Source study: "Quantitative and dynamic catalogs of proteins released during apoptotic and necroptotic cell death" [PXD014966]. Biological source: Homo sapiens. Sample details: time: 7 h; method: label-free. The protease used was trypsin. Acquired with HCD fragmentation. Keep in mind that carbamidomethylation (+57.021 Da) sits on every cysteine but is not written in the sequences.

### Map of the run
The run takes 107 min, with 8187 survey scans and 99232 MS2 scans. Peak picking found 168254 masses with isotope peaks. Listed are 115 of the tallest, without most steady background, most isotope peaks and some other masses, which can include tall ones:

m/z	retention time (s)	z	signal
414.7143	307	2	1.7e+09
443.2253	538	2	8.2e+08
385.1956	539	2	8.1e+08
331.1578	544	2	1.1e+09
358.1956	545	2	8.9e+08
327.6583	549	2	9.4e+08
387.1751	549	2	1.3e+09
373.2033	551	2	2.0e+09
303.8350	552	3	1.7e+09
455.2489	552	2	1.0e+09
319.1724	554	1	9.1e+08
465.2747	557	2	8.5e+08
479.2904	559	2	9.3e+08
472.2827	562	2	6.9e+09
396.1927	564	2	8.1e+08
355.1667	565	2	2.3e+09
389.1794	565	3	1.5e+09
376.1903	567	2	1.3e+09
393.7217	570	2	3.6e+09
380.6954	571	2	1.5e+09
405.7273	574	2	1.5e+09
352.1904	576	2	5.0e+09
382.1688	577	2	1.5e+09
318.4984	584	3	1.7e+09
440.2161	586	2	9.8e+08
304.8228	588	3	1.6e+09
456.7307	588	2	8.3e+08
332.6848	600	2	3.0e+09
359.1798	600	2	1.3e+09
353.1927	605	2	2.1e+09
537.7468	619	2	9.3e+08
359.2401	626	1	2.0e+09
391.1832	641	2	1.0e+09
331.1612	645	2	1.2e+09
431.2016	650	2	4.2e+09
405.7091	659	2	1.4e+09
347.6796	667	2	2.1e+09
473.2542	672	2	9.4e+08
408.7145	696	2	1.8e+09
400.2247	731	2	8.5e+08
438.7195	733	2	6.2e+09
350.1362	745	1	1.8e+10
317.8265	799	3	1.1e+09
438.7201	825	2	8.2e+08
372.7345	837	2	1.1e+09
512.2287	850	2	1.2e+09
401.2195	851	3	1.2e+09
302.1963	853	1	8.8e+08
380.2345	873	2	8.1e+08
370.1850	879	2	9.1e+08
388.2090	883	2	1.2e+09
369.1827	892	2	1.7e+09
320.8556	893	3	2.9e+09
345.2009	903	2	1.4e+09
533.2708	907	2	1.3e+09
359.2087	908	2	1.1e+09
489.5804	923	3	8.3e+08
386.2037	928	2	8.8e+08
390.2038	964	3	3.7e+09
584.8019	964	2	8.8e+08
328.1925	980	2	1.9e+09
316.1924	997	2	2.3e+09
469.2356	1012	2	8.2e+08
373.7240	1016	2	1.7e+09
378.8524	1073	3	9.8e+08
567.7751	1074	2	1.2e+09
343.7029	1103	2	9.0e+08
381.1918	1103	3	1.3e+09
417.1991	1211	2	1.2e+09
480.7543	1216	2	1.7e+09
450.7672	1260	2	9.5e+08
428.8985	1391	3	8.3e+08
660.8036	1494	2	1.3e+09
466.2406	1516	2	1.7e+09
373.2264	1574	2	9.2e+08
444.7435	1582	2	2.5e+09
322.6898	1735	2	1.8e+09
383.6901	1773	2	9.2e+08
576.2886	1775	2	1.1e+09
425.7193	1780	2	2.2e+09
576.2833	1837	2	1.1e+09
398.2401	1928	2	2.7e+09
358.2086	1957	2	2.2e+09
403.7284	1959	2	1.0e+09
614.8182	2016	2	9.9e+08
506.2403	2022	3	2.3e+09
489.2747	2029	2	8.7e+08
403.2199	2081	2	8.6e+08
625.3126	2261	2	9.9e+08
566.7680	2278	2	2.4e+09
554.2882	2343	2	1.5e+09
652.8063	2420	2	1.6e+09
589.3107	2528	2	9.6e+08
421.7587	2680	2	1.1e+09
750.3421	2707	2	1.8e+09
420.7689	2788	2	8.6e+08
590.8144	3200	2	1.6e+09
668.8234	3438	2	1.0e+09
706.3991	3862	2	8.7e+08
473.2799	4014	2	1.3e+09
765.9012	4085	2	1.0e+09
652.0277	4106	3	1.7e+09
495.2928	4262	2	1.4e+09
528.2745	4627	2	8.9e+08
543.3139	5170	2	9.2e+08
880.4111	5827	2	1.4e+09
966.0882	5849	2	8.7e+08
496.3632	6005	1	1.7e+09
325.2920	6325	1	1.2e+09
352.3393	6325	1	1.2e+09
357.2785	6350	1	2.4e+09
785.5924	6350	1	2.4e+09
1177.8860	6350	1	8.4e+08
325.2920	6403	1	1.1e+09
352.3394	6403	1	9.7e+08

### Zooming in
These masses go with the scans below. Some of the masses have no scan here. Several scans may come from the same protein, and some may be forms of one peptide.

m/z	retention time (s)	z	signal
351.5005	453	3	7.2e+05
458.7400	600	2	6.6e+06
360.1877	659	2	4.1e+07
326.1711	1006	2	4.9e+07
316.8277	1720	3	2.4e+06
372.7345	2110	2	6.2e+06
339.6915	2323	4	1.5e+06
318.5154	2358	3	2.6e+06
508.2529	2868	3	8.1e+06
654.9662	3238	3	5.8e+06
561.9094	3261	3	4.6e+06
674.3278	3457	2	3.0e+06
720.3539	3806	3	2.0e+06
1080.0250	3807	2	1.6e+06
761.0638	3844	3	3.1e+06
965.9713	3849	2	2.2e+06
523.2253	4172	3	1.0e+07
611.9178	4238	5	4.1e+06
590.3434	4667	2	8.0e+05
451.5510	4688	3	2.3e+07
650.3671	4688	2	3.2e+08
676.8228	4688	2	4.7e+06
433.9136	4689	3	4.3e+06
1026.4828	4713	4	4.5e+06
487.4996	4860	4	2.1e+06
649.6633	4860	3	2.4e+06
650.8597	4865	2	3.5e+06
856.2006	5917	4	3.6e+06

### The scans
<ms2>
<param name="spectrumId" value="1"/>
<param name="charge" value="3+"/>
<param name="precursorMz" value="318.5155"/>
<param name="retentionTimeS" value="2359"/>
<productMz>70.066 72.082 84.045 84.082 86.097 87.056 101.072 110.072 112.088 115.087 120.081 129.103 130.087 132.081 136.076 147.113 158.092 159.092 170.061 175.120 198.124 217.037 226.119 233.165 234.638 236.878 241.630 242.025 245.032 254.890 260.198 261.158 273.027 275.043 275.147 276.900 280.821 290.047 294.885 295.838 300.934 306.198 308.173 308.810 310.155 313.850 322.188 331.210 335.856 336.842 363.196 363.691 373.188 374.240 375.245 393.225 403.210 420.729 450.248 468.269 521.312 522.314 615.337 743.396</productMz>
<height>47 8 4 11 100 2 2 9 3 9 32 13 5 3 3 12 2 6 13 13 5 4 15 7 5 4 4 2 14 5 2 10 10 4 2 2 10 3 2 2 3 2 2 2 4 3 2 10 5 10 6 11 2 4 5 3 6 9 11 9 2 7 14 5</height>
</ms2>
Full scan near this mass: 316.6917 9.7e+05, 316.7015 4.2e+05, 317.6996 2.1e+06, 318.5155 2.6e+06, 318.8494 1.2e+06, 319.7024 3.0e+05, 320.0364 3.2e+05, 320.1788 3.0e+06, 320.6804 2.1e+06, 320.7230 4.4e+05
Best candidate: LPQFHGVR
Match confidence: high, 99%
Assigned peaks: imm. L/I (86.097) | imm. P (70.066) | imm. F (120.081) | int(PQ) (226.119) | y5 (615.337) | y1 (175.120) | y6-NH3++ (363.691) | y7+++ (280.821) | y3 (331.210) | imm. H (110.072) | y7++ (420.729) | y4 (468.269) | imm. V (72.082) | y4++ (234.638) | y6 (743.396) | int(PQ-CO) (198.124) | imm. Q-NH3 (84.045) | imm. R-NH3 (112.088) | imm. Q (101.072) | y1-NH3 (158.092) | y5++ (308.173) | int(PQF) (373.188)

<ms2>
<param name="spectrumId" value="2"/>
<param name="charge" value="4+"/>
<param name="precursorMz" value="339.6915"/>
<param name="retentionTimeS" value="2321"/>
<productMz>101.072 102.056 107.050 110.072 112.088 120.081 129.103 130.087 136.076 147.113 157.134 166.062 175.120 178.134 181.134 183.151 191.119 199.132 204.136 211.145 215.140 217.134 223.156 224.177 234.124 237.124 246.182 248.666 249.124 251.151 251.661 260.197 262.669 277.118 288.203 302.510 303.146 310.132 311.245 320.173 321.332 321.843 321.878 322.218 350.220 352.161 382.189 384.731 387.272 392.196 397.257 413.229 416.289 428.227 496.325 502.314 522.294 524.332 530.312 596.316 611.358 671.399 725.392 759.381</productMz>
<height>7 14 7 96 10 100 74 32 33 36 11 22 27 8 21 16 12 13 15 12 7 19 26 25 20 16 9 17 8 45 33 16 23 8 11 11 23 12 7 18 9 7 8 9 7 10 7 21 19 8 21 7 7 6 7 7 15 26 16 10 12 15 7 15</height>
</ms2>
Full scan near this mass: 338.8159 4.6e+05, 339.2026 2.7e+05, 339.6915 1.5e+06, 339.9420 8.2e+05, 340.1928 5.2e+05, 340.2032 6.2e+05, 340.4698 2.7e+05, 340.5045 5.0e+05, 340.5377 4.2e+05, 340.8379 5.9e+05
Best candidate: TYRPLNDVHIK
Match confidence: high, 99%
Assigned peaks: imm. H (110.072) | y1-H2O (129.103) | y1 (147.113) | imm. Y (136.076) | y1-NH3 (130.087) | y3 (397.257) | y4++ (248.666) | a2 (237.124) | int(YRPL) (530.312) | y2 (260.197) | y3++ (199.132) | y5 (611.358) | imm. R-NH3 (112.088) | int(DVH) (352.161) | b10-H2O++ (596.316) | y4 (496.325) | y6 (725.392) | int(VHI) (350.220)

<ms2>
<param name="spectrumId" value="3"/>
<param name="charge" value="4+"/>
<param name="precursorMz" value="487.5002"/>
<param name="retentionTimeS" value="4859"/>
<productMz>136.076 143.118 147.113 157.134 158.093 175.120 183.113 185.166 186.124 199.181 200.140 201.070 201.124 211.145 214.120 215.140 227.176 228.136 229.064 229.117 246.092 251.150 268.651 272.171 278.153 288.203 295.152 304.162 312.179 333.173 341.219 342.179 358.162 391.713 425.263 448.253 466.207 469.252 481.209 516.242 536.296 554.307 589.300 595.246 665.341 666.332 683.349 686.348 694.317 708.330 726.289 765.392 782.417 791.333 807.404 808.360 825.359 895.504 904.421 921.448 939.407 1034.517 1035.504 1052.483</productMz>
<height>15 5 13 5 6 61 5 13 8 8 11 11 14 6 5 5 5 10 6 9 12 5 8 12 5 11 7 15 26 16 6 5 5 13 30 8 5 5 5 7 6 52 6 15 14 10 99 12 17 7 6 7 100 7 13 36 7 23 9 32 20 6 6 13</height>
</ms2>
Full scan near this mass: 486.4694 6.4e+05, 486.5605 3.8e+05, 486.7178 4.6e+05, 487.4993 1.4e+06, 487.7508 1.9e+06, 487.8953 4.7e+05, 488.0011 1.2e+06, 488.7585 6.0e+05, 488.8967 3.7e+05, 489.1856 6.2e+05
Best candidate: MNVDHEVNLLVEEIHR
Match confidence: high, 99%
Assigned peaks: y6 (782.417) | y5 (683.349) | y1 (175.120) | y4 (554.307) | y3 (425.263) | y2 (312.179) | y7 (895.504) | b8 (939.407) | y5-H2O++ (333.173) | y5-H2O (665.341) | int(EV-CO) (201.124) | y6++ (391.713) | b9 (1052.483) | b2 (246.092) | int(NL-CO) (200.140) | int(NL) (228.136) | int(EV) (229.117) | int(NV-CO) (186.124) | y4-H2O++ (268.651) | y7++ (448.253) | int(LL-CO) (199.181) | y2-NH3 (295.152) | y6-NH3 (765.392) | b7 (825.359) | b2-NH3 (229.064) | y4-H2O (536.296) | b6 (726.289) | int(NLL) (341.219) | y1-NH3 (158.093) | y5++ (342.179) | int(VDHE) (481.209) | int(VEE) (358.162) | int(NVDH) (466.207) | int(NV) (214.120) | int(IH) (251.150) | int(LL) (227.176)

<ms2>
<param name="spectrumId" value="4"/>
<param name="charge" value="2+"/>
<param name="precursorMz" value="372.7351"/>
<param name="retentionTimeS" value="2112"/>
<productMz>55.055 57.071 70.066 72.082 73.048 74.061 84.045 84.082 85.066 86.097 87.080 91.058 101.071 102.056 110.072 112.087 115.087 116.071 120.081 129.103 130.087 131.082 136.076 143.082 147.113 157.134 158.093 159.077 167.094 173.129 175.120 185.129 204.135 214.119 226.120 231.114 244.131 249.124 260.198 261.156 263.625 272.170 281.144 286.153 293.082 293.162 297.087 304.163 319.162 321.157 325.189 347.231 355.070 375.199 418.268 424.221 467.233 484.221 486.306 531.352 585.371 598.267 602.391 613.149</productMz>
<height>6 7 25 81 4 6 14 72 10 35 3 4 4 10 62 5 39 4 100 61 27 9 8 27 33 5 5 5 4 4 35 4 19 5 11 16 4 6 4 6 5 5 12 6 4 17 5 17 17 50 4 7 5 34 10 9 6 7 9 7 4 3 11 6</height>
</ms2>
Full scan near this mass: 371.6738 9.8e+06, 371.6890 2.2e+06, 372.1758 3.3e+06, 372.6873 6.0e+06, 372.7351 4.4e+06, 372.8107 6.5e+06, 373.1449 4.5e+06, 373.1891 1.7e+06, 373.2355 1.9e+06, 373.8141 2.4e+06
Best candidate: AAALASLK
Match confidence: high, 99%
Assigned peaks: imm. K-NH3 (84.082) | y1-H2O (129.103) | a2 (115.087) | imm. L/I (86.097) | y1 (147.113) | b2 (143.082) | y1-NH3 (130.087) | y6 (602.391) | y4 (418.268) | y5 (531.352) | y3 (347.231) | b3 (214.119) | y2 (260.198)

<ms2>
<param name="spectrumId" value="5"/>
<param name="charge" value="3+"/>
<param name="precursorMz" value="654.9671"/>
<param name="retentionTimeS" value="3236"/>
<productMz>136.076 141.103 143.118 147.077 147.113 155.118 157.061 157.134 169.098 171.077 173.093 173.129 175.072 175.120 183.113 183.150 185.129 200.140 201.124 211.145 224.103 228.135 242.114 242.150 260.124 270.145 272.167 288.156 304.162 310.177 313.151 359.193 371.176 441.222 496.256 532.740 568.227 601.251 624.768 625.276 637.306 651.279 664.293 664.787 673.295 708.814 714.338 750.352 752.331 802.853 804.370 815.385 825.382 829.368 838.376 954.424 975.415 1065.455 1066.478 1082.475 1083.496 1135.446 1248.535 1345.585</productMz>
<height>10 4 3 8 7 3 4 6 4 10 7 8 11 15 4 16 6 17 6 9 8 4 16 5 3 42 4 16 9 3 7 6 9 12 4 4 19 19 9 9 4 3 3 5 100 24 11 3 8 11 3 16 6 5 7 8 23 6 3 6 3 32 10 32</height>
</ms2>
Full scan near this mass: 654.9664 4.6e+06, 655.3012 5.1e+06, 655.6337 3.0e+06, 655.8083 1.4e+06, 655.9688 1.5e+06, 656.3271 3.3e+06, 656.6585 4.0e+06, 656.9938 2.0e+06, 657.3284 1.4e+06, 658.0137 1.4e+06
Best candidate: SSLATSAPLCCTLCHER
Match confidence: high, 99%
Assigned peaks: y10++ (673.295) | b3-H2O (270.145) | y10 (1345.585) | y8 (1135.446) | y11++ (708.814) | y7 (975.415) | y8++ (568.227) | y4 (601.251) | int(ATS-H2O) (242.114) | int(PL-CO) (183.150) | b3 (288.156) | y6 (815.385) | y1 (175.120) | y3 (441.222) | b2 (175.072) | y13++ (802.853) | y5 (714.338) | y9 (1248.535) | int(PLC) (371.176) | y9++ (624.768) | int(PL) (211.145) | y2 (304.162) | int(SL-CO) (173.129) | a2 (147.077) | y12++ (752.331) | y14++ (838.376) | int(AT) (173.093) | int(LA) (185.129) | b4 (359.193) | int(SL) (201.124) | int(LA-CO) (157.134) | y14-H2O++ (829.368) | y10-NH3++ (664.787) | b2-H2O (157.061) | int(AP) (169.098) | int(SL-H2O) (183.113) | int(AP-CO) (141.103) | int(ATS) (260.124) | y10-H2O++ (664.293)

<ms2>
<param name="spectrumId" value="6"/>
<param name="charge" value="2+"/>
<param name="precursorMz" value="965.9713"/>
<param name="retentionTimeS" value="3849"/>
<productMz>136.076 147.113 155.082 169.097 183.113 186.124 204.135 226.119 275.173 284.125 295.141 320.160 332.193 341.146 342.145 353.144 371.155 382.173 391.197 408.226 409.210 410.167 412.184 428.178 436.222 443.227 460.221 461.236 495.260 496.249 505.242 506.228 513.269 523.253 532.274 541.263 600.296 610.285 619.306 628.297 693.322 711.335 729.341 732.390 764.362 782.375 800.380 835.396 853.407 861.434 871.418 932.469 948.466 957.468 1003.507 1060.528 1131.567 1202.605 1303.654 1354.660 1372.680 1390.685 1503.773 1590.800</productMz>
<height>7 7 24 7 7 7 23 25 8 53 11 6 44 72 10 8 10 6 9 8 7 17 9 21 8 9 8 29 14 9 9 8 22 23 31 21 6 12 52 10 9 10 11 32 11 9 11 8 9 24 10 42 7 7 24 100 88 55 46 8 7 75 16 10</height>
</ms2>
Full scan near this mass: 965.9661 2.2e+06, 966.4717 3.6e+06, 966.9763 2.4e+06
Best candidate: GPADSLSTAAGAAELSAEGAGK
Match confidence: high, 99%
Assigned peaks: y12 (1060.528) | y13 (1131.567) | y16 (1390.685) | b4 (341.146) | y14 (1202.605) | int(PAD) (284.125) | y7 (619.306) | y15 (1303.654) | y4 (332.193) | y10 (932.469) | y8 (732.390) | y6 (532.274) | y5 (461.236) | b3 (226.119) | y9 (861.434) | y11 (1003.507) | b2 (155.082) | y2 (204.135) | b6-H2O (523.253) | a6 (513.269) | b5 (428.178) | b6 (541.263) | b5-H2O (410.167) | y17 (1503.773) | b7-H2O (610.285) | b9 (800.380) | b8 (729.341) | b7 (628.297) | y18 (1590.800) | b8-H2O (711.335) | int(PADS) (371.155) | b10 (871.418) | b9-H2O (782.375) | y5-H2O (443.227) | y3 (275.173) | prec-NH3++ (957.468) | y16-H2O (1372.680) | y2-H2O (186.124) | y1 (147.113) | int(PA) (169.097) | a7 (600.296)

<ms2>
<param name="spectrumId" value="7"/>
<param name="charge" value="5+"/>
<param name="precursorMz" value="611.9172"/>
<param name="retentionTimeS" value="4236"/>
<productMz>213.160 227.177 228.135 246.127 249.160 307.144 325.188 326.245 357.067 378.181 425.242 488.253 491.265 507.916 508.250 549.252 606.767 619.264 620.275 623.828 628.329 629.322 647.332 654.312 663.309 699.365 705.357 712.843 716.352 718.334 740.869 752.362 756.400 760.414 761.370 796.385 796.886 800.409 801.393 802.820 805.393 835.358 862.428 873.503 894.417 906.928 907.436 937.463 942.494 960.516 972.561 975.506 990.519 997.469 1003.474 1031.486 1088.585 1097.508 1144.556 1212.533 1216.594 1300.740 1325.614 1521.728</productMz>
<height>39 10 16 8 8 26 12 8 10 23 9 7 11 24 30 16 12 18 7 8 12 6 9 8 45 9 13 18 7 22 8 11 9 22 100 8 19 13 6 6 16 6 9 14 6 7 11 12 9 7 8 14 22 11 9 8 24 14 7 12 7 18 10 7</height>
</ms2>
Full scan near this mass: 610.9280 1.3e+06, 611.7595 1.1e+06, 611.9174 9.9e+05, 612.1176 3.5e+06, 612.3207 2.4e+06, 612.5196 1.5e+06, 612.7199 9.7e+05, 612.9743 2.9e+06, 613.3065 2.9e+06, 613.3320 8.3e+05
Best candidate: QPPPPAHRGPADSLSTAAGAAELSAEGAGKSR via the M+1 peak
Match confidence: low, 60%
Could also be: other - low, 40%
Assigned peaks: b11-H2O (1088.585) | b16-NH3++ (796.886) | b16++ (805.393) | y10 (975.506) | y9 (862.428) | y13++ (623.828)

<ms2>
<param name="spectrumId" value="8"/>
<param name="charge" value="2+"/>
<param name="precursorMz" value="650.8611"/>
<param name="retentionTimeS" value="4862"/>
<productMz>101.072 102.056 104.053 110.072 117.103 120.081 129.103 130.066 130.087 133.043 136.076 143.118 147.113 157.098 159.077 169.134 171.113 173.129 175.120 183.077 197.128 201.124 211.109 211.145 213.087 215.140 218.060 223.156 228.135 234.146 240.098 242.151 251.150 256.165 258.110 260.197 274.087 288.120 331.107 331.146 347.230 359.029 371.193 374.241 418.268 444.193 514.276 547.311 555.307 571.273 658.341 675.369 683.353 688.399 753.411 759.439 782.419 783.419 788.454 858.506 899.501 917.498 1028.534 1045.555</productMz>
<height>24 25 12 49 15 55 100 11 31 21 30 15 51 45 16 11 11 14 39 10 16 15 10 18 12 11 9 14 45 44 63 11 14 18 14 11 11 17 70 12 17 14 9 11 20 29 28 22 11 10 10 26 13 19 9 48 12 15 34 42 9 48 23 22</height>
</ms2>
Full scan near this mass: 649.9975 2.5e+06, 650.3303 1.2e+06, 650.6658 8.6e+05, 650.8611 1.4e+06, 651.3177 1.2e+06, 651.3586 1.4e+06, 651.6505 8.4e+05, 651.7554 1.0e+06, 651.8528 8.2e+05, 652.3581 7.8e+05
Best candidate: GVVQELQQ(deam)AISK
Match confidence: high, 98%
Assigned peaks: a2 (129.103) | y1 (147.113) | y8 (917.498) | b2 (157.098) | y2 (234.146) | y7 (788.454) | y1-NH3 (130.087) | y9-H2O++ (514.276) | y6 (675.369) | imm. E (102.056) | imm. Q (101.072) | y9-NH3 (1028.534) | y9 (1045.555) | y5 (547.311) | y4 (418.268) | b3 (256.165) | y3 (347.230) | y6-NH3 (658.341) | int(QEL) (371.193)

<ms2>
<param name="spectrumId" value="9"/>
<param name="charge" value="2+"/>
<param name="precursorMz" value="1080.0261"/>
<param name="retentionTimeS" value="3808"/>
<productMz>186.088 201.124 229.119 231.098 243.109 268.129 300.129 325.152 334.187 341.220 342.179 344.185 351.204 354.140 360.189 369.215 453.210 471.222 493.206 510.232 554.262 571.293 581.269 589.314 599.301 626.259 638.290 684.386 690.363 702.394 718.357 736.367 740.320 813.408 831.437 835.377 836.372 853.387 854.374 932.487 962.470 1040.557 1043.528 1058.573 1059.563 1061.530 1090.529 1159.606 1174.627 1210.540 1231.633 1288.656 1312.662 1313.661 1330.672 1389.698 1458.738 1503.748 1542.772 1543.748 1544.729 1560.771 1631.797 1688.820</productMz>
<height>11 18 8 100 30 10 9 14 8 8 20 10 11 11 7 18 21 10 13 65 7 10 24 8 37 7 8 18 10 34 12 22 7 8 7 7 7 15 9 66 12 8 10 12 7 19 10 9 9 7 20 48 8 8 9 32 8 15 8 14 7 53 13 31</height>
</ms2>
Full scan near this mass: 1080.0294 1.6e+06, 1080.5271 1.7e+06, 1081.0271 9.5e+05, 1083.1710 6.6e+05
Best candidate: EVGGQGAGNTGGLEPVHPASLPD
Match confidence: high, 99%
Assigned peaks: y2 (231.098) | y9 (932.487) | b6-H2O (510.232) | y13 (1288.656) | y6 (599.301) | y14 (1389.698) | y18 (1688.820) | int(GGQ) (243.109) | b7-H2O (581.269) | y7 (736.367) | b5-H2O (453.210) | int(VGGQ) (342.179) | y12 (1231.633) | y10 (1061.530) | a2 (201.124) | int(PASL) (369.215) | y15 (1503.748) | b10-H2O (853.387) | b4-H2O (325.152) | y16-NH3 (1543.748) | y17 (1631.797) | y7-H2O (718.357) | int(GQ) (186.088) | b3-H2O (268.129) | y10-H2O (1043.528) | y3 (344.185) | b5 (471.222) | b10-NH3 (854.374) | int(GGQG) (300.129) | y11 (1174.627) | int(PVH) (334.187) | int(PVHPAS) (589.314) | b2 (229.119) | b8-H2O (638.290) | y16-H2O (1542.772) | b14-NH3 (1210.540)

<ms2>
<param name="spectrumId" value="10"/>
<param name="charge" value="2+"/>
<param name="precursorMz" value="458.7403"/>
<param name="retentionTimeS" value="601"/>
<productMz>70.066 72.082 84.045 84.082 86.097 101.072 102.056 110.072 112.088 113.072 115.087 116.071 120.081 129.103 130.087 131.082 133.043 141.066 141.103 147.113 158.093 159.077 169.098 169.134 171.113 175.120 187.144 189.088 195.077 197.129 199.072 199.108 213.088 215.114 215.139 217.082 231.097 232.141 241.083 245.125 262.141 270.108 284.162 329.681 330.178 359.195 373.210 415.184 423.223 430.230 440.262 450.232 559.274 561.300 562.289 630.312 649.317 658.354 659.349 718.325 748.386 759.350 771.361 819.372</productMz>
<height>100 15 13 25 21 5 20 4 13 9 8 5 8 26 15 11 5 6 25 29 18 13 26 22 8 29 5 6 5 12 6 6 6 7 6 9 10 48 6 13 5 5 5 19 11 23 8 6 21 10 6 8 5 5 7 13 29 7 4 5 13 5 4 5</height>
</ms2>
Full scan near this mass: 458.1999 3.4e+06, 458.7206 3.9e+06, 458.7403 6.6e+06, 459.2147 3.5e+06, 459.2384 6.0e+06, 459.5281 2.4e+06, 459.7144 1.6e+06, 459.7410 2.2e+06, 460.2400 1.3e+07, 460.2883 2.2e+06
Best candidate: APVSGTQEK
Match confidence: high, 99%
Assigned peaks: imm. P (70.066) | y6 (649.317) | y1 (147.113) | b2 (169.098) | y1-H2O (129.103) | imm. K-NH3 (84.082) | a2 (141.103) | y8++ (423.223) | imm. E (102.056) | imm. V (72.082) | y1-NH3 (130.087) | imm. E-H2O (84.045) | y7 (748.386) | prec-NH3++ (450.232) | y5 (562.289) | int(PVS) (284.162) | imm. Q (101.072)
Further peaks fit a co-eluting peptide: ASEAEAPDK [z=2] - b2 (159.077) | y2 (262.141) | y3 (359.195) | y4 (430.230) | y5 (559.274) | y6 (630.312) | y7 (759.350)

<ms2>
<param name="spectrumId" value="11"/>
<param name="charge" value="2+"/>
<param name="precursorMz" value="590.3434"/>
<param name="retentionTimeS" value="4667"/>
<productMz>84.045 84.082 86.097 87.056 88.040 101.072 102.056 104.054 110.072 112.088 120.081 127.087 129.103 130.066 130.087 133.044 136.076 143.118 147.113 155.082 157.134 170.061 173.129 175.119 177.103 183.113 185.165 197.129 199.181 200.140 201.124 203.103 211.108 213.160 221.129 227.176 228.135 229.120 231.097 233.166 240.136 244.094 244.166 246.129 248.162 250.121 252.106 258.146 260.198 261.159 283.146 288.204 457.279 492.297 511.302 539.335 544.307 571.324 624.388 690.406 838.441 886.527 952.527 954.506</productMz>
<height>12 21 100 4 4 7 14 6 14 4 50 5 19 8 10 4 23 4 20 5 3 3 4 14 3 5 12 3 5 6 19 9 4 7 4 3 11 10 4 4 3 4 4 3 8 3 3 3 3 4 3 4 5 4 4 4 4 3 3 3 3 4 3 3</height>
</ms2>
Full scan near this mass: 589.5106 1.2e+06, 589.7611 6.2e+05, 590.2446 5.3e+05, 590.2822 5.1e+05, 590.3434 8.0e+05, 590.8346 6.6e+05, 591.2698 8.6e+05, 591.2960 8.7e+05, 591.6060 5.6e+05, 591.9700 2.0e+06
Best candidate: VLFYISPVNK
Match confidence: high, 99%
Assigned peaks: imm. L/I (86.097) | imm. F (120.081) | imm. Y (136.076) | imm. K-NH3 (84.082) | y1 (147.113) | int(IS) (201.124) | y1-H2O (129.103) | a2 (185.165) | y1-NH3 (130.087) | b2 (213.160) | int(IS-H2O) (183.113) | y4 (457.279) | imm. N (87.056) | y2 (261.159) | y5 (544.307) | int(IS-CO) (173.129) | int(PV) (197.129)

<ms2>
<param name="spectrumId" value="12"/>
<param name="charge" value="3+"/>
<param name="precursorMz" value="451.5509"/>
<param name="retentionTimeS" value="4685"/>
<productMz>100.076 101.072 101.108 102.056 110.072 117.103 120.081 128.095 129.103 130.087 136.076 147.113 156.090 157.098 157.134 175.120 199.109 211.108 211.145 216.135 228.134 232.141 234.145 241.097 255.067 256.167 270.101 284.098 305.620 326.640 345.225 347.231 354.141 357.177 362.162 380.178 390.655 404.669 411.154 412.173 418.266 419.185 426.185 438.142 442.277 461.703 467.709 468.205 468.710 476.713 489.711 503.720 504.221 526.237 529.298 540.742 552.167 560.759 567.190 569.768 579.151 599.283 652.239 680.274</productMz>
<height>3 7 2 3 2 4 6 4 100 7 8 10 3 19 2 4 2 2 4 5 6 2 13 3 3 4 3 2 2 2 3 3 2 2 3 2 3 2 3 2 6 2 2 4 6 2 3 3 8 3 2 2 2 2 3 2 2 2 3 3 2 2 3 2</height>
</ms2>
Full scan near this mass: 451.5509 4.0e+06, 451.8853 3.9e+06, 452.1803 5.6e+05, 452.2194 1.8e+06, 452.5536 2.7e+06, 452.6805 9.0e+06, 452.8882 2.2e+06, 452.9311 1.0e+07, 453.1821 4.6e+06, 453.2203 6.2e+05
Compared with scan 8, the neutral mass is about 51.92 Da heavier. Recurring here: scan 8's b2, b3, y1, y2, y3 and y4.
Best candidate: GVVQELQQAISK + an iron(III) ion in place of three protons (+52.911 Da) (site open)
Match confidence: fairly high, 90%
Assigned peaks: a2 (129.103) | b2 (157.098) | y2 (234.145) | y1 (147.113) | imm. Q (101.072) | y1-NH3 (130.087) | int(VQ) (228.134) | y4 (418.266) | y2-H2O (216.135) | b3 (256.167) | y3 (347.231) | y5-NH3 (529.298) | imm. K (101.108) | int(QE(fe)LQ) (552.167)

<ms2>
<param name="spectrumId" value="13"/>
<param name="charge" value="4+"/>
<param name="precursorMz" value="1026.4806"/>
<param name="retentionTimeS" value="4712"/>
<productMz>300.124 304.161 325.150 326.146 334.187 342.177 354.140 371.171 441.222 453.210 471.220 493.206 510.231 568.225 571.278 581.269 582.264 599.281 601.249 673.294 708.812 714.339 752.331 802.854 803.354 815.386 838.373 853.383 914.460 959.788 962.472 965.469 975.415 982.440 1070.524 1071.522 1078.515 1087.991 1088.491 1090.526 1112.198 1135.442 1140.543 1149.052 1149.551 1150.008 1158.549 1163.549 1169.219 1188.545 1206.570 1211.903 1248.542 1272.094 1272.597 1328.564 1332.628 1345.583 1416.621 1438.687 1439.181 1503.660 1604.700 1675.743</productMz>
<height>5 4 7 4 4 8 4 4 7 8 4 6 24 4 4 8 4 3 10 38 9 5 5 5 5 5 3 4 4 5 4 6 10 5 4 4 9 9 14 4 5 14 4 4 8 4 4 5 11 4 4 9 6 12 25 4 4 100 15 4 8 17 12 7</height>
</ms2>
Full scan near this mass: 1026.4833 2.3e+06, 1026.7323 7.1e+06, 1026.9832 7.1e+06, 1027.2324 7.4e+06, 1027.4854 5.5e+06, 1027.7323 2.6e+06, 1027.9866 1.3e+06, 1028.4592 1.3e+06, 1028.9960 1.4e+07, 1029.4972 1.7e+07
Against scan 5, the neutral mass is about 2140.01 Da heavier. Recurring here: scan 5's y8++, y9, y10, y10++, y11++, y12++, y13++ and y14++.
Best candidate: EVGGQGAGNTGGLEPVHPASLPDSSLATSAPLCCTLCHER
Match confidence: fairly high, 90%
Assigned peaks: y10 (1345.583) | y10++ (673.294) | y23++ isotope (1272.597) | b6-H2O (510.231) | y12 (1503.660) | y11 (1416.621) | y8 (1135.442) | y19++ isotope (1088.491) | y13 (1604.700) | y23++ (1272.094) | y7 (975.415) | y4 (601.249) | y11++ (708.812) | y19++ (1087.991) | y26++ isotope (1439.181) | b25-NH3++ (1149.551) | int(VGGQ) (342.177) | b7-H2O (581.269) | b5-H2O (453.210) | y14 (1675.743) | y3 (441.222) | b4-H2O (325.150) | y9 (1248.542) | y6 (815.386) | y13++ isotope (803.354) | y12++ (752.331) | y13++ (802.854) | y5 (714.339) | b10-H2O (853.383) | b25-H2O++ (1149.052) | y8++ (568.225) | b5 (471.220) | y2 (304.161) | y10-NH3 (1328.564) | y26++ (1438.687) | int(PVH) (334.187) | b7 (599.281) | y14++ (838.373)

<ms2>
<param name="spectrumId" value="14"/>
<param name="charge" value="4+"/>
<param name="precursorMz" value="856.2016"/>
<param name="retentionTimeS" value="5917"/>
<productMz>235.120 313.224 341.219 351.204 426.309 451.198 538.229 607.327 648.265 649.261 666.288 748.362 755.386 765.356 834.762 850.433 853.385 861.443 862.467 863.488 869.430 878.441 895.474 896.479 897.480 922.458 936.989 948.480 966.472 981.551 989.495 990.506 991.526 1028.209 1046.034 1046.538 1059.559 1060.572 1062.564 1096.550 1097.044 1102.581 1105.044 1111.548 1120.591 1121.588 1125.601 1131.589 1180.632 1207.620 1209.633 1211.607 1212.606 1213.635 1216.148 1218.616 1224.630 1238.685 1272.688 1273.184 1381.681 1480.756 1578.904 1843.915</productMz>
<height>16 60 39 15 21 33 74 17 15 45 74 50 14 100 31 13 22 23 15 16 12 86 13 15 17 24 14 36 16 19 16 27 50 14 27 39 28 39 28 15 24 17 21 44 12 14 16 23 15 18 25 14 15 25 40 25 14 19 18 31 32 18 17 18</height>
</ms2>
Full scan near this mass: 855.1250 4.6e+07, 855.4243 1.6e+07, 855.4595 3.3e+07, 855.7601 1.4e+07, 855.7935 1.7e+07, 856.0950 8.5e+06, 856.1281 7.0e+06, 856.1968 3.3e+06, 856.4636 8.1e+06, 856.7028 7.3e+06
Best candidate: GLGILTTMTVLLHEVPHEVGDFAILVQSGCSK
Match confidence: fairly high, 90%
Assigned peaks: y7 (765.356) | y8 (878.441) | y6 (666.288) | y5 (538.229) | a4 (313.224) | y9 (991.526) | y6-NH3 (649.261) | b23++ (1216.148) | b4 (341.219) | y4 (451.198) | y13 (1381.681) | b24++ isotope (1273.184) | y10 (1062.564) | y11 (1209.633) | y17++ (922.458) | y20++ (1105.044) | y14 (1480.756) | b24++ (1272.688) | y17 (1843.915) | b15 (1578.904) | int(PH) (235.120) | b22++ (1180.632)

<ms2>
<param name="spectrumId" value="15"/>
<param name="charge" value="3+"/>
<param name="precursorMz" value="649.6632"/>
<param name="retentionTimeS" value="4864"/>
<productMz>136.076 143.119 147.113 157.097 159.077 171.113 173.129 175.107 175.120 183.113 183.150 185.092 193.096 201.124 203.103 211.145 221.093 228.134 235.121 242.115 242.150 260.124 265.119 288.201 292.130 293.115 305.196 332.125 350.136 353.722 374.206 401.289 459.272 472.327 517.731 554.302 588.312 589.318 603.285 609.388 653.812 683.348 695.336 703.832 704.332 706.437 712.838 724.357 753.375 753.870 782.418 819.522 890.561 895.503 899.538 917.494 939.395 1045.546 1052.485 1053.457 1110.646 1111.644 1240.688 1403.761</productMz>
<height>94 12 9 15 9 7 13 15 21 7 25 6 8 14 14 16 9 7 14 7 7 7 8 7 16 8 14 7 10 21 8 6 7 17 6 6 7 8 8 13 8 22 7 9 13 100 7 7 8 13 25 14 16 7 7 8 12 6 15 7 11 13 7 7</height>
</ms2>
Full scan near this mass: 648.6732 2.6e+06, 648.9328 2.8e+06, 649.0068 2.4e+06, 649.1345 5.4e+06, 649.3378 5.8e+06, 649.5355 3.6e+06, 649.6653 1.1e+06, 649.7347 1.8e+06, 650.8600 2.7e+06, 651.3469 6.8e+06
The same neutral mass as scan 3, at another charge and at about the same time. Shared peaks include scan 3's b8, b9, y1, y4, y5, y6 and y7.
Best candidate: MNVDHEVNLLVEEIHR
Match confidence: fairly high, 90%
Assigned peaks: y6 (782.418) | y5 (683.348) | y1 (175.120) | b9 (1052.485) | b8 (939.395) | y7 (895.503) | y4 (554.302)

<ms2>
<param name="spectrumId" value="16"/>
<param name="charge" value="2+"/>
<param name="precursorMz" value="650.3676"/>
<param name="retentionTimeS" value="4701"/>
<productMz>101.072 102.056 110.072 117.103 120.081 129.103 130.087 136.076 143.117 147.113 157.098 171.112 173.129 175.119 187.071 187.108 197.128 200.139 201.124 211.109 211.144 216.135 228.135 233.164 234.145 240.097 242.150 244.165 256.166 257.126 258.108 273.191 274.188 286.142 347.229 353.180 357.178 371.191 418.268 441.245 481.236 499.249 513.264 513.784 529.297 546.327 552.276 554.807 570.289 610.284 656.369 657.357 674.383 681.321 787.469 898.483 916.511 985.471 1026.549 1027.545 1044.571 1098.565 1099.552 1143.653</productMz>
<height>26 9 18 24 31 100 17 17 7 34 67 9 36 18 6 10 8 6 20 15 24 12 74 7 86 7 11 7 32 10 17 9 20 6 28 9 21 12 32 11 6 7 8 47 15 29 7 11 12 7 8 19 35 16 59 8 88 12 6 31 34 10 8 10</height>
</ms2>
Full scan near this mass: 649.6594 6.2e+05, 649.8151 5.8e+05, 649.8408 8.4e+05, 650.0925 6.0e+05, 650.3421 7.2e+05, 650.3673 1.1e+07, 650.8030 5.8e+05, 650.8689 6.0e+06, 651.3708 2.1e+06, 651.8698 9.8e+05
Compared with scan 8, this peptide measures about 0.99 Da lighter. The peaks in common include that scan's b2, b3, y1, y2, y3 and y4. Moved by the same mass: that scan's y5 to 546.327, y6 to 674.383, y7 to 787.469, y8 to 916.511, y9 to 1044.571.
Best candidate: GVVQELQQAISK
Match confidence: high, 99%
Assigned peaks: a2 (129.103) | y8 (916.511) | y2 (234.145) | int(VQ) (228.135) | b2 (157.098) | y7 (787.469) | y9-H2O++ (513.784) | int(IS-CO) (173.129) | y6 (674.383) | y9 (1044.571) | y1 (147.113) | b3 (256.166) | y4 (418.268) | y9-NH3 (1027.545) | y5 (546.327) | y3 (347.229) | imm. Q (101.072) | int(VQE) (357.178) | int(IS) (201.124) | y6-NH3 (657.357) | int(QE) (258.108) | y1-NH3 (130.087) | y5-NH3 (529.297) | y2-H2O (216.135) | int(QEL) (371.191) | int(LQ) (242.150) | int(LQQA) (441.245) | int(QQ) (257.126) | imm. E (102.056) | int(QEL-H2O) (353.180) | b5 (513.264) | y6-H2O (656.369) | int(QELQ) (499.249) | int(QE-H2O) (240.097) | int(VQ-CO) (200.139)

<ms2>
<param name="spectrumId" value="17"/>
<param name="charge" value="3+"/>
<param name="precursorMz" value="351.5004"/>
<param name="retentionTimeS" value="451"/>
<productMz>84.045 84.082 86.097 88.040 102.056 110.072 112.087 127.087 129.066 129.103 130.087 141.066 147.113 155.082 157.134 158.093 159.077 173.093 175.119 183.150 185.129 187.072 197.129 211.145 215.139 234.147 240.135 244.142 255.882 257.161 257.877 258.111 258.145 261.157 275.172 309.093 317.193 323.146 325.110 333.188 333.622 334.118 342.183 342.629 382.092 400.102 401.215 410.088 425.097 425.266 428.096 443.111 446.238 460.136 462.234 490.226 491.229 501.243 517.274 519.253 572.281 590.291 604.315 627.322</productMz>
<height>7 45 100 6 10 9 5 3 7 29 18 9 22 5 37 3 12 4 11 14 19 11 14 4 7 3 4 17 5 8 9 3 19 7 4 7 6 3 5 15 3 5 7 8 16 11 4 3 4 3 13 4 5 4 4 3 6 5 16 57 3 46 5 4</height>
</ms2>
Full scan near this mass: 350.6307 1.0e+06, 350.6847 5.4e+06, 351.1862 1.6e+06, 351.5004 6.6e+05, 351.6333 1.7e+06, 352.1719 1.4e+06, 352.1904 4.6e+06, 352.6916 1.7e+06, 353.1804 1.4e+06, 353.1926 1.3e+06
Best candidate: SNSHSDHIR
Match confidence: low, 40%
Could also be: TAYGPNGMNK - very low, 10%; other - low, 50%
Assigned peaks (best match): imm. L/I (86.097) | y1 (175.119) | imm. H (110.072) | imm. D (88.040) | imm. R-NH3 (112.087) | y5 (627.322) | y3 (425.266) | y1-NH3 (158.093)

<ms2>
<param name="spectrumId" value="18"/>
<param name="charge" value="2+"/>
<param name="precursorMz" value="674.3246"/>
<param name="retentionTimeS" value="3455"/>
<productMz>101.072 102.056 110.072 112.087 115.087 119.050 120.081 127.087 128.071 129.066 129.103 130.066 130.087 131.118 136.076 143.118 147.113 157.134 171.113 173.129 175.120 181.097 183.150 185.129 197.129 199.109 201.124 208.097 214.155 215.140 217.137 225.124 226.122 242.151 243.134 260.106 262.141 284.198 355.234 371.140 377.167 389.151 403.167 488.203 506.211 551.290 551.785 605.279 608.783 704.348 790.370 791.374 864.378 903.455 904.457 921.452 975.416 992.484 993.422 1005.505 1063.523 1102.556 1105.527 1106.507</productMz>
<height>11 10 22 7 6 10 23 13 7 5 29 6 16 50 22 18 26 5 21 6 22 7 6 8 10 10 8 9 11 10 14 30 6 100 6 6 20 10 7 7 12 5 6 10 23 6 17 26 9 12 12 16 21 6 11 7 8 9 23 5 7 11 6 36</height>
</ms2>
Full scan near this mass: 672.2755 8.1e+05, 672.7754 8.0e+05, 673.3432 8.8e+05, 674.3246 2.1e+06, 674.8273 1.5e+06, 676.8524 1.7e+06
Best candidate: LQIQ(deam)CVVEDDK
Match confidence: high, 99%
Assigned peaks: b2 (242.151) | y9 (1106.507) | b2-NH3 (225.124) | y1-H2O (129.103) | y5 (605.279) | y1 (147.113) | y4 (506.211) | y8 (993.422) | y7 (864.378) | y2 (262.141) | y1-NH3 (130.087) | y3 (377.167) | y6 (704.348) | imm. Q (101.072) | a2 (214.155) | imm. E (102.056) | y4-H2O (488.203) | int(IQ(deam)-CO) (215.140) | y10-H2O++ (608.783) | y8-H2O (975.416) | b3 (355.234) | int(IQ(deam)) (243.134) | int(IQ(deam)C) (403.167) | int(CV) (260.106) | int(Q(deam)CV) (389.151)

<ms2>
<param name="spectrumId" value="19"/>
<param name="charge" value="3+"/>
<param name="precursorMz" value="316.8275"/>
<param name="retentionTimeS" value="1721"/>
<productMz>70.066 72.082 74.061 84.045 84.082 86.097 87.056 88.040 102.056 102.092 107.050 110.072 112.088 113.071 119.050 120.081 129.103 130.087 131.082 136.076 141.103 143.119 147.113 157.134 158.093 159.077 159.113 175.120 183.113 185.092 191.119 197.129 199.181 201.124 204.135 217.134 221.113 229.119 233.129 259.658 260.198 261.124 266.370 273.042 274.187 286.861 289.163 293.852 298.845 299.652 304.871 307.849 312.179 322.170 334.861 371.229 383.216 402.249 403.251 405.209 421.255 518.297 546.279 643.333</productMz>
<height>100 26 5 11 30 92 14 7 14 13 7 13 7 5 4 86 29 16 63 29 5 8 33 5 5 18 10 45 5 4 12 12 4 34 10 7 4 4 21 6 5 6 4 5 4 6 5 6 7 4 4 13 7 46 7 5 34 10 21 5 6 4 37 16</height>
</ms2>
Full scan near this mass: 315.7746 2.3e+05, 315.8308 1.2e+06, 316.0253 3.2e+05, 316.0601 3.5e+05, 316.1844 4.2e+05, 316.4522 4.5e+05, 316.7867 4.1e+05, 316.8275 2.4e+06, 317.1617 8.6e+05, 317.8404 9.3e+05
Best candidate: SAFPYAHR
Match confidence: high, 99%
Assigned peaks: imm. P (70.066) | imm. F (120.081) | a2 (131.082) | y5++ (322.170) | y1 (175.120) | y4 (546.279) | y3 (383.216) | imm. Y (136.076) | int(PY-CO) (233.129) | b2 (159.077) | y5 (643.333) | imm. H (110.072) | imm. R-NH3 (112.088) | y2 (312.179) | int(PY) (261.124) | y1-NH3 (158.093)

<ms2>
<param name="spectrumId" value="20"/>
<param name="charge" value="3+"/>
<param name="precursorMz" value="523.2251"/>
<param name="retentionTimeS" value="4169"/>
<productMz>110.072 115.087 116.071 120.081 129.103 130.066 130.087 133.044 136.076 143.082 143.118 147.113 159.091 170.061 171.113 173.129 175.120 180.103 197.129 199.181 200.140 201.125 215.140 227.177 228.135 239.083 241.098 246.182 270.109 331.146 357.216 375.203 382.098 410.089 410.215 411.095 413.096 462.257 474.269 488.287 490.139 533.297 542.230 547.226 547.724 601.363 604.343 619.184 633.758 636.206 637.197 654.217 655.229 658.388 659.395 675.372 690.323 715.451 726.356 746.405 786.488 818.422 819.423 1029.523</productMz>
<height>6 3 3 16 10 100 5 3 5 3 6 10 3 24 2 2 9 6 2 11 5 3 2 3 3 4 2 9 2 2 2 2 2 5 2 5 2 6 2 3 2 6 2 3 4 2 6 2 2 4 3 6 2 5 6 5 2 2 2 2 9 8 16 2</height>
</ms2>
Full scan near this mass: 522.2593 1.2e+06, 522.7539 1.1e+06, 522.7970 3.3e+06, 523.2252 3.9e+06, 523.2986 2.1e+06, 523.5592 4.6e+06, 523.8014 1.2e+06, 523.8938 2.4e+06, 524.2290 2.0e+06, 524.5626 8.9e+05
Best candidate: unidentified

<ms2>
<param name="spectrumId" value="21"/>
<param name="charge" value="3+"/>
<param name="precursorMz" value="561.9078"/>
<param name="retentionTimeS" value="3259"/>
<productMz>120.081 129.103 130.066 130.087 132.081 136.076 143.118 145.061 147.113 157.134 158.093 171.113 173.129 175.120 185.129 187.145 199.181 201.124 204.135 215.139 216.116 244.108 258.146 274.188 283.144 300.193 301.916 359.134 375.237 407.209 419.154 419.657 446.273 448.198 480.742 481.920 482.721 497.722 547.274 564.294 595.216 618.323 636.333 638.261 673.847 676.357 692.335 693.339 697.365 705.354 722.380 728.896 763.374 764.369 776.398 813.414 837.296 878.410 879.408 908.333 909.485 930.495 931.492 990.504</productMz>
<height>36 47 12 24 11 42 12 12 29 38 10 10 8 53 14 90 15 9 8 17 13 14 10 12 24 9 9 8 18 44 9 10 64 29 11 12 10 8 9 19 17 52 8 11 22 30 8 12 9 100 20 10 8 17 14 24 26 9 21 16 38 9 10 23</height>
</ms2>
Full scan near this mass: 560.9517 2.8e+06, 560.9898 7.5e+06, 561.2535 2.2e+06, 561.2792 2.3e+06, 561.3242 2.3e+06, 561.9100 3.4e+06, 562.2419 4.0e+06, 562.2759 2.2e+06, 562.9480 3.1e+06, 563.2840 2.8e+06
Best candidate: ALQDLENAASGDATVR with an iron(III) ion in place of three protons (+52.911 Da); the site is not settled
Match confidence: fairly high, 90%
Assigned peaks: y7 (705.354) | y4 (446.273) | y1 (175.120) | y6 (618.323) | a2 (157.134) | b7 (837.296) | y3 (375.237) | b8 (908.333) | b2 (185.129) | y8 (776.398) | y2 (274.188) | y1-NH3 (158.093)

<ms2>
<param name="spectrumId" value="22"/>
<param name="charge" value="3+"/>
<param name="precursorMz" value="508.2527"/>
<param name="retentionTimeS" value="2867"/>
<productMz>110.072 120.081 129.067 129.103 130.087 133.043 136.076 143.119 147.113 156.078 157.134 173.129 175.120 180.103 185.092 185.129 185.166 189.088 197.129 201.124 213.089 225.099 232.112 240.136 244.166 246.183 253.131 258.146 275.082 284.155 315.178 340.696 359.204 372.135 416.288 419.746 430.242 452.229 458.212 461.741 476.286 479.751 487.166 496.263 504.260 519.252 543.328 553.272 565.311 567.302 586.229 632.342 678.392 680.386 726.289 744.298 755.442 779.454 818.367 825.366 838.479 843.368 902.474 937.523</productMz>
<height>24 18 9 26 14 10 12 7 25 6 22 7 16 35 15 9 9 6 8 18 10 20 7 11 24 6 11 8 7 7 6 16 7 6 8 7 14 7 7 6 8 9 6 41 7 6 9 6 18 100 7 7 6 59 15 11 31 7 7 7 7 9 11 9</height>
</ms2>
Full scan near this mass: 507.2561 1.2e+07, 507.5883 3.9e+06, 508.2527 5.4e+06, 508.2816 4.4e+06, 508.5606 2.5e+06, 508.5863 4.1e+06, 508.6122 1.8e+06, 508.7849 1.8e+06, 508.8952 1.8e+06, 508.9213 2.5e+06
Best candidate: DPNCVGTVLASRPH
Match confidence: high, 99%
Assigned peaks: y5 (567.302) | y6 (680.386) | y4 (496.263) | imm. H (110.072) | int(LA-CO) (157.134) | int(TV) (201.124) | y6++ (340.696) | a2 (185.092) | b7-H2O (726.289) | int(VGT-H2O) (240.136) | y2 (253.131) | b7 (744.298) | imm. C(cam) (133.043) | b2 (213.089) | int(LA) (185.129) | b8 (843.368) | y9 (937.523) | int(VGT) (258.146) | b5 (586.229) | y7 (779.454) | int(TV-CO) (173.129) | int(NC) (275.082) | y5++ (284.155) | b8-H2O (825.366) | int(PNC) (372.135) | b4 (487.166) | int(ASR) (315.178) | y1 (156.078)

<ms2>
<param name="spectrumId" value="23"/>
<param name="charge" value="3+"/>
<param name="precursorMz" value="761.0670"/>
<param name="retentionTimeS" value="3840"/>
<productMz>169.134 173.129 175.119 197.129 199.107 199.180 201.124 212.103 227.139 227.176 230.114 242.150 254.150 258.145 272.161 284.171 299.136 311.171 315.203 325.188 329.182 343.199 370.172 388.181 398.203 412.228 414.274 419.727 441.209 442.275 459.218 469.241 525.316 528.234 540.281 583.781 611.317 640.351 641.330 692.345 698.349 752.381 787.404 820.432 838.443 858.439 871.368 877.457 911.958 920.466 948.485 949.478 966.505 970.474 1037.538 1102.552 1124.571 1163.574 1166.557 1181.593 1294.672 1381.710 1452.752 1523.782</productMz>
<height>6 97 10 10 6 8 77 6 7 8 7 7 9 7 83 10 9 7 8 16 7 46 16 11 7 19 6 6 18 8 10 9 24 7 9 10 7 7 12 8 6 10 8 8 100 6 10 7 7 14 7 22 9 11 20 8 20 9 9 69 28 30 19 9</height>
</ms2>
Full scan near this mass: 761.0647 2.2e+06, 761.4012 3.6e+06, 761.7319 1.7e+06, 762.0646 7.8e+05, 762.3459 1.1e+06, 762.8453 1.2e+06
Best candidate: SLAAVSGTAAASLGSAQPTDLGAHK
Match confidence: high, 99%
Assigned peaks: y8 (838.443) | a2 (173.129) | b3 (272.161) | b2 (201.124) | y12 (1181.593) | b4 (343.199) | y14 (1381.710) | y13 (1294.672) | y5 (525.316) | y9-NH3 (949.478) | y11 (1124.571) | y10 (1037.538) | y15 (1452.752) | y4 (412.228) | b4-H2O (325.188) | y20++ (920.466) | y2 (284.171) | y9 (966.505) | b3-H2O (254.150) | y16 (1523.782) | y12-H2O (1163.574) | a4 (315.203) | y8-H2O (820.432) | int(AAV) (242.150) | int(AVS) (258.145) | int(AAVS) (329.182) | int(AQPT) (398.203) | int(GTA) (230.114) | y9-H2O (948.485) | y20-NH3++ (911.958) | int(PT) (199.107) | int(GTA-H2O) (212.103) | y8++ (419.727)

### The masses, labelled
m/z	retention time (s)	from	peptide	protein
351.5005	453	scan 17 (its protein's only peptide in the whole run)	SNSHSDHIR (only a guess)	C16orf87, if the peptide is right (rests on one peptide)
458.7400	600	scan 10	APVSGTQEK	RAF1
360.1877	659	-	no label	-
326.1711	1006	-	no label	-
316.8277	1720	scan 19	SAFPYAHR	PPCS
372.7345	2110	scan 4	AAALASLK	SPTLC1
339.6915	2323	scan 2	TYRPLNDVHIK	PPIL3
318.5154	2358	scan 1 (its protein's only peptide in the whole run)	LPQFHGVR	ORMDL2 (rests on one peptide)
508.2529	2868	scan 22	DPNCVGTVLASRPH	DAZAP1
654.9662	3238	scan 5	SSLATSAPLCCTLCHER	IRF2BP2
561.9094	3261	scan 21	ALQDLENAASGDATVR, carrying an iron(III) ion in place of three protons (+52.911 Da) at an undetermined site	RPRD1B
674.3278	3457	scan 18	LQIQ(deam)CVVEDDK	EEF1D (or a close relative)
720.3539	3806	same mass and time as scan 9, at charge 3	EVGGQGAGNTGGLEPVHPASLPD	IRF2BP2
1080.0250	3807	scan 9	EVGGQGAGNTGGLEPVHPASLPD	IRF2BP2
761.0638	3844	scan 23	SLAAVSGTAAASLGSAQPTDLGAHK	IRF2BP2
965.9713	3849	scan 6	GPADSLSTAAGAAELSAEGAGK	IRF2BP2
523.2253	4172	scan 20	no label	-
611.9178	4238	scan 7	QPPPPAHRGPADSLSTAAGAAELSAEGAGKSR via the M+1 peak (uncertain)	IRF2BP2, if the peptide is right
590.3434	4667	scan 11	VLFYISPVNK	AVL9
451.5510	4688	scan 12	GVVQELQQAISK and an iron(III) ion in place of three protons (+52.911 Da), position not fixed by the fragments	EEF1D
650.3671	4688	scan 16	GVVQELQQAISK	EEF1D
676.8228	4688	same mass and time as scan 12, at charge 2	GVVQELQQAISK plus an iron(III) ion in place of three protons (+52.911 Da), site not determined	EEF1D
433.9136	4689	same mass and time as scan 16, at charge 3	GVVQELQQAISK	EEF1D
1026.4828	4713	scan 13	EVGGQGAGNTGGLEPVHPASLPDSSLATSAPLCCTLCHER	IRF2BP2
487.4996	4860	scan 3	MNVDHEVNLLVEEIHR	ABRACL
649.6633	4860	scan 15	MNVDHEVNLLVEEIHR	ABRACL
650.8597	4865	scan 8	GVVQELQQ(deam)AISK	EEF1D
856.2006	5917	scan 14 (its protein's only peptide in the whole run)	GLGILTTMTVLLHEVPHEVGDFAILVQSGCSK	SLC39A7 (rests on one peptide)

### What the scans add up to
- Scans 5, 6, 9, 13 and 23: 5 peptides of Interferon regulatory factor 2-binding protein 2 (IRF2BP2, Q7Z5L9). These scans cover residues 212-236, 268-289 and 473-512 of its 587 residues. Scan 7 may belong here too.
- Scans 8, 12, 16 and 18: 2 peptides of Elongation factor 1-delta (EEF1D, P29692). These scans cover residues 96-107 and 243-253 of its 281 residues. 1 of the peptides could also come from a close relative.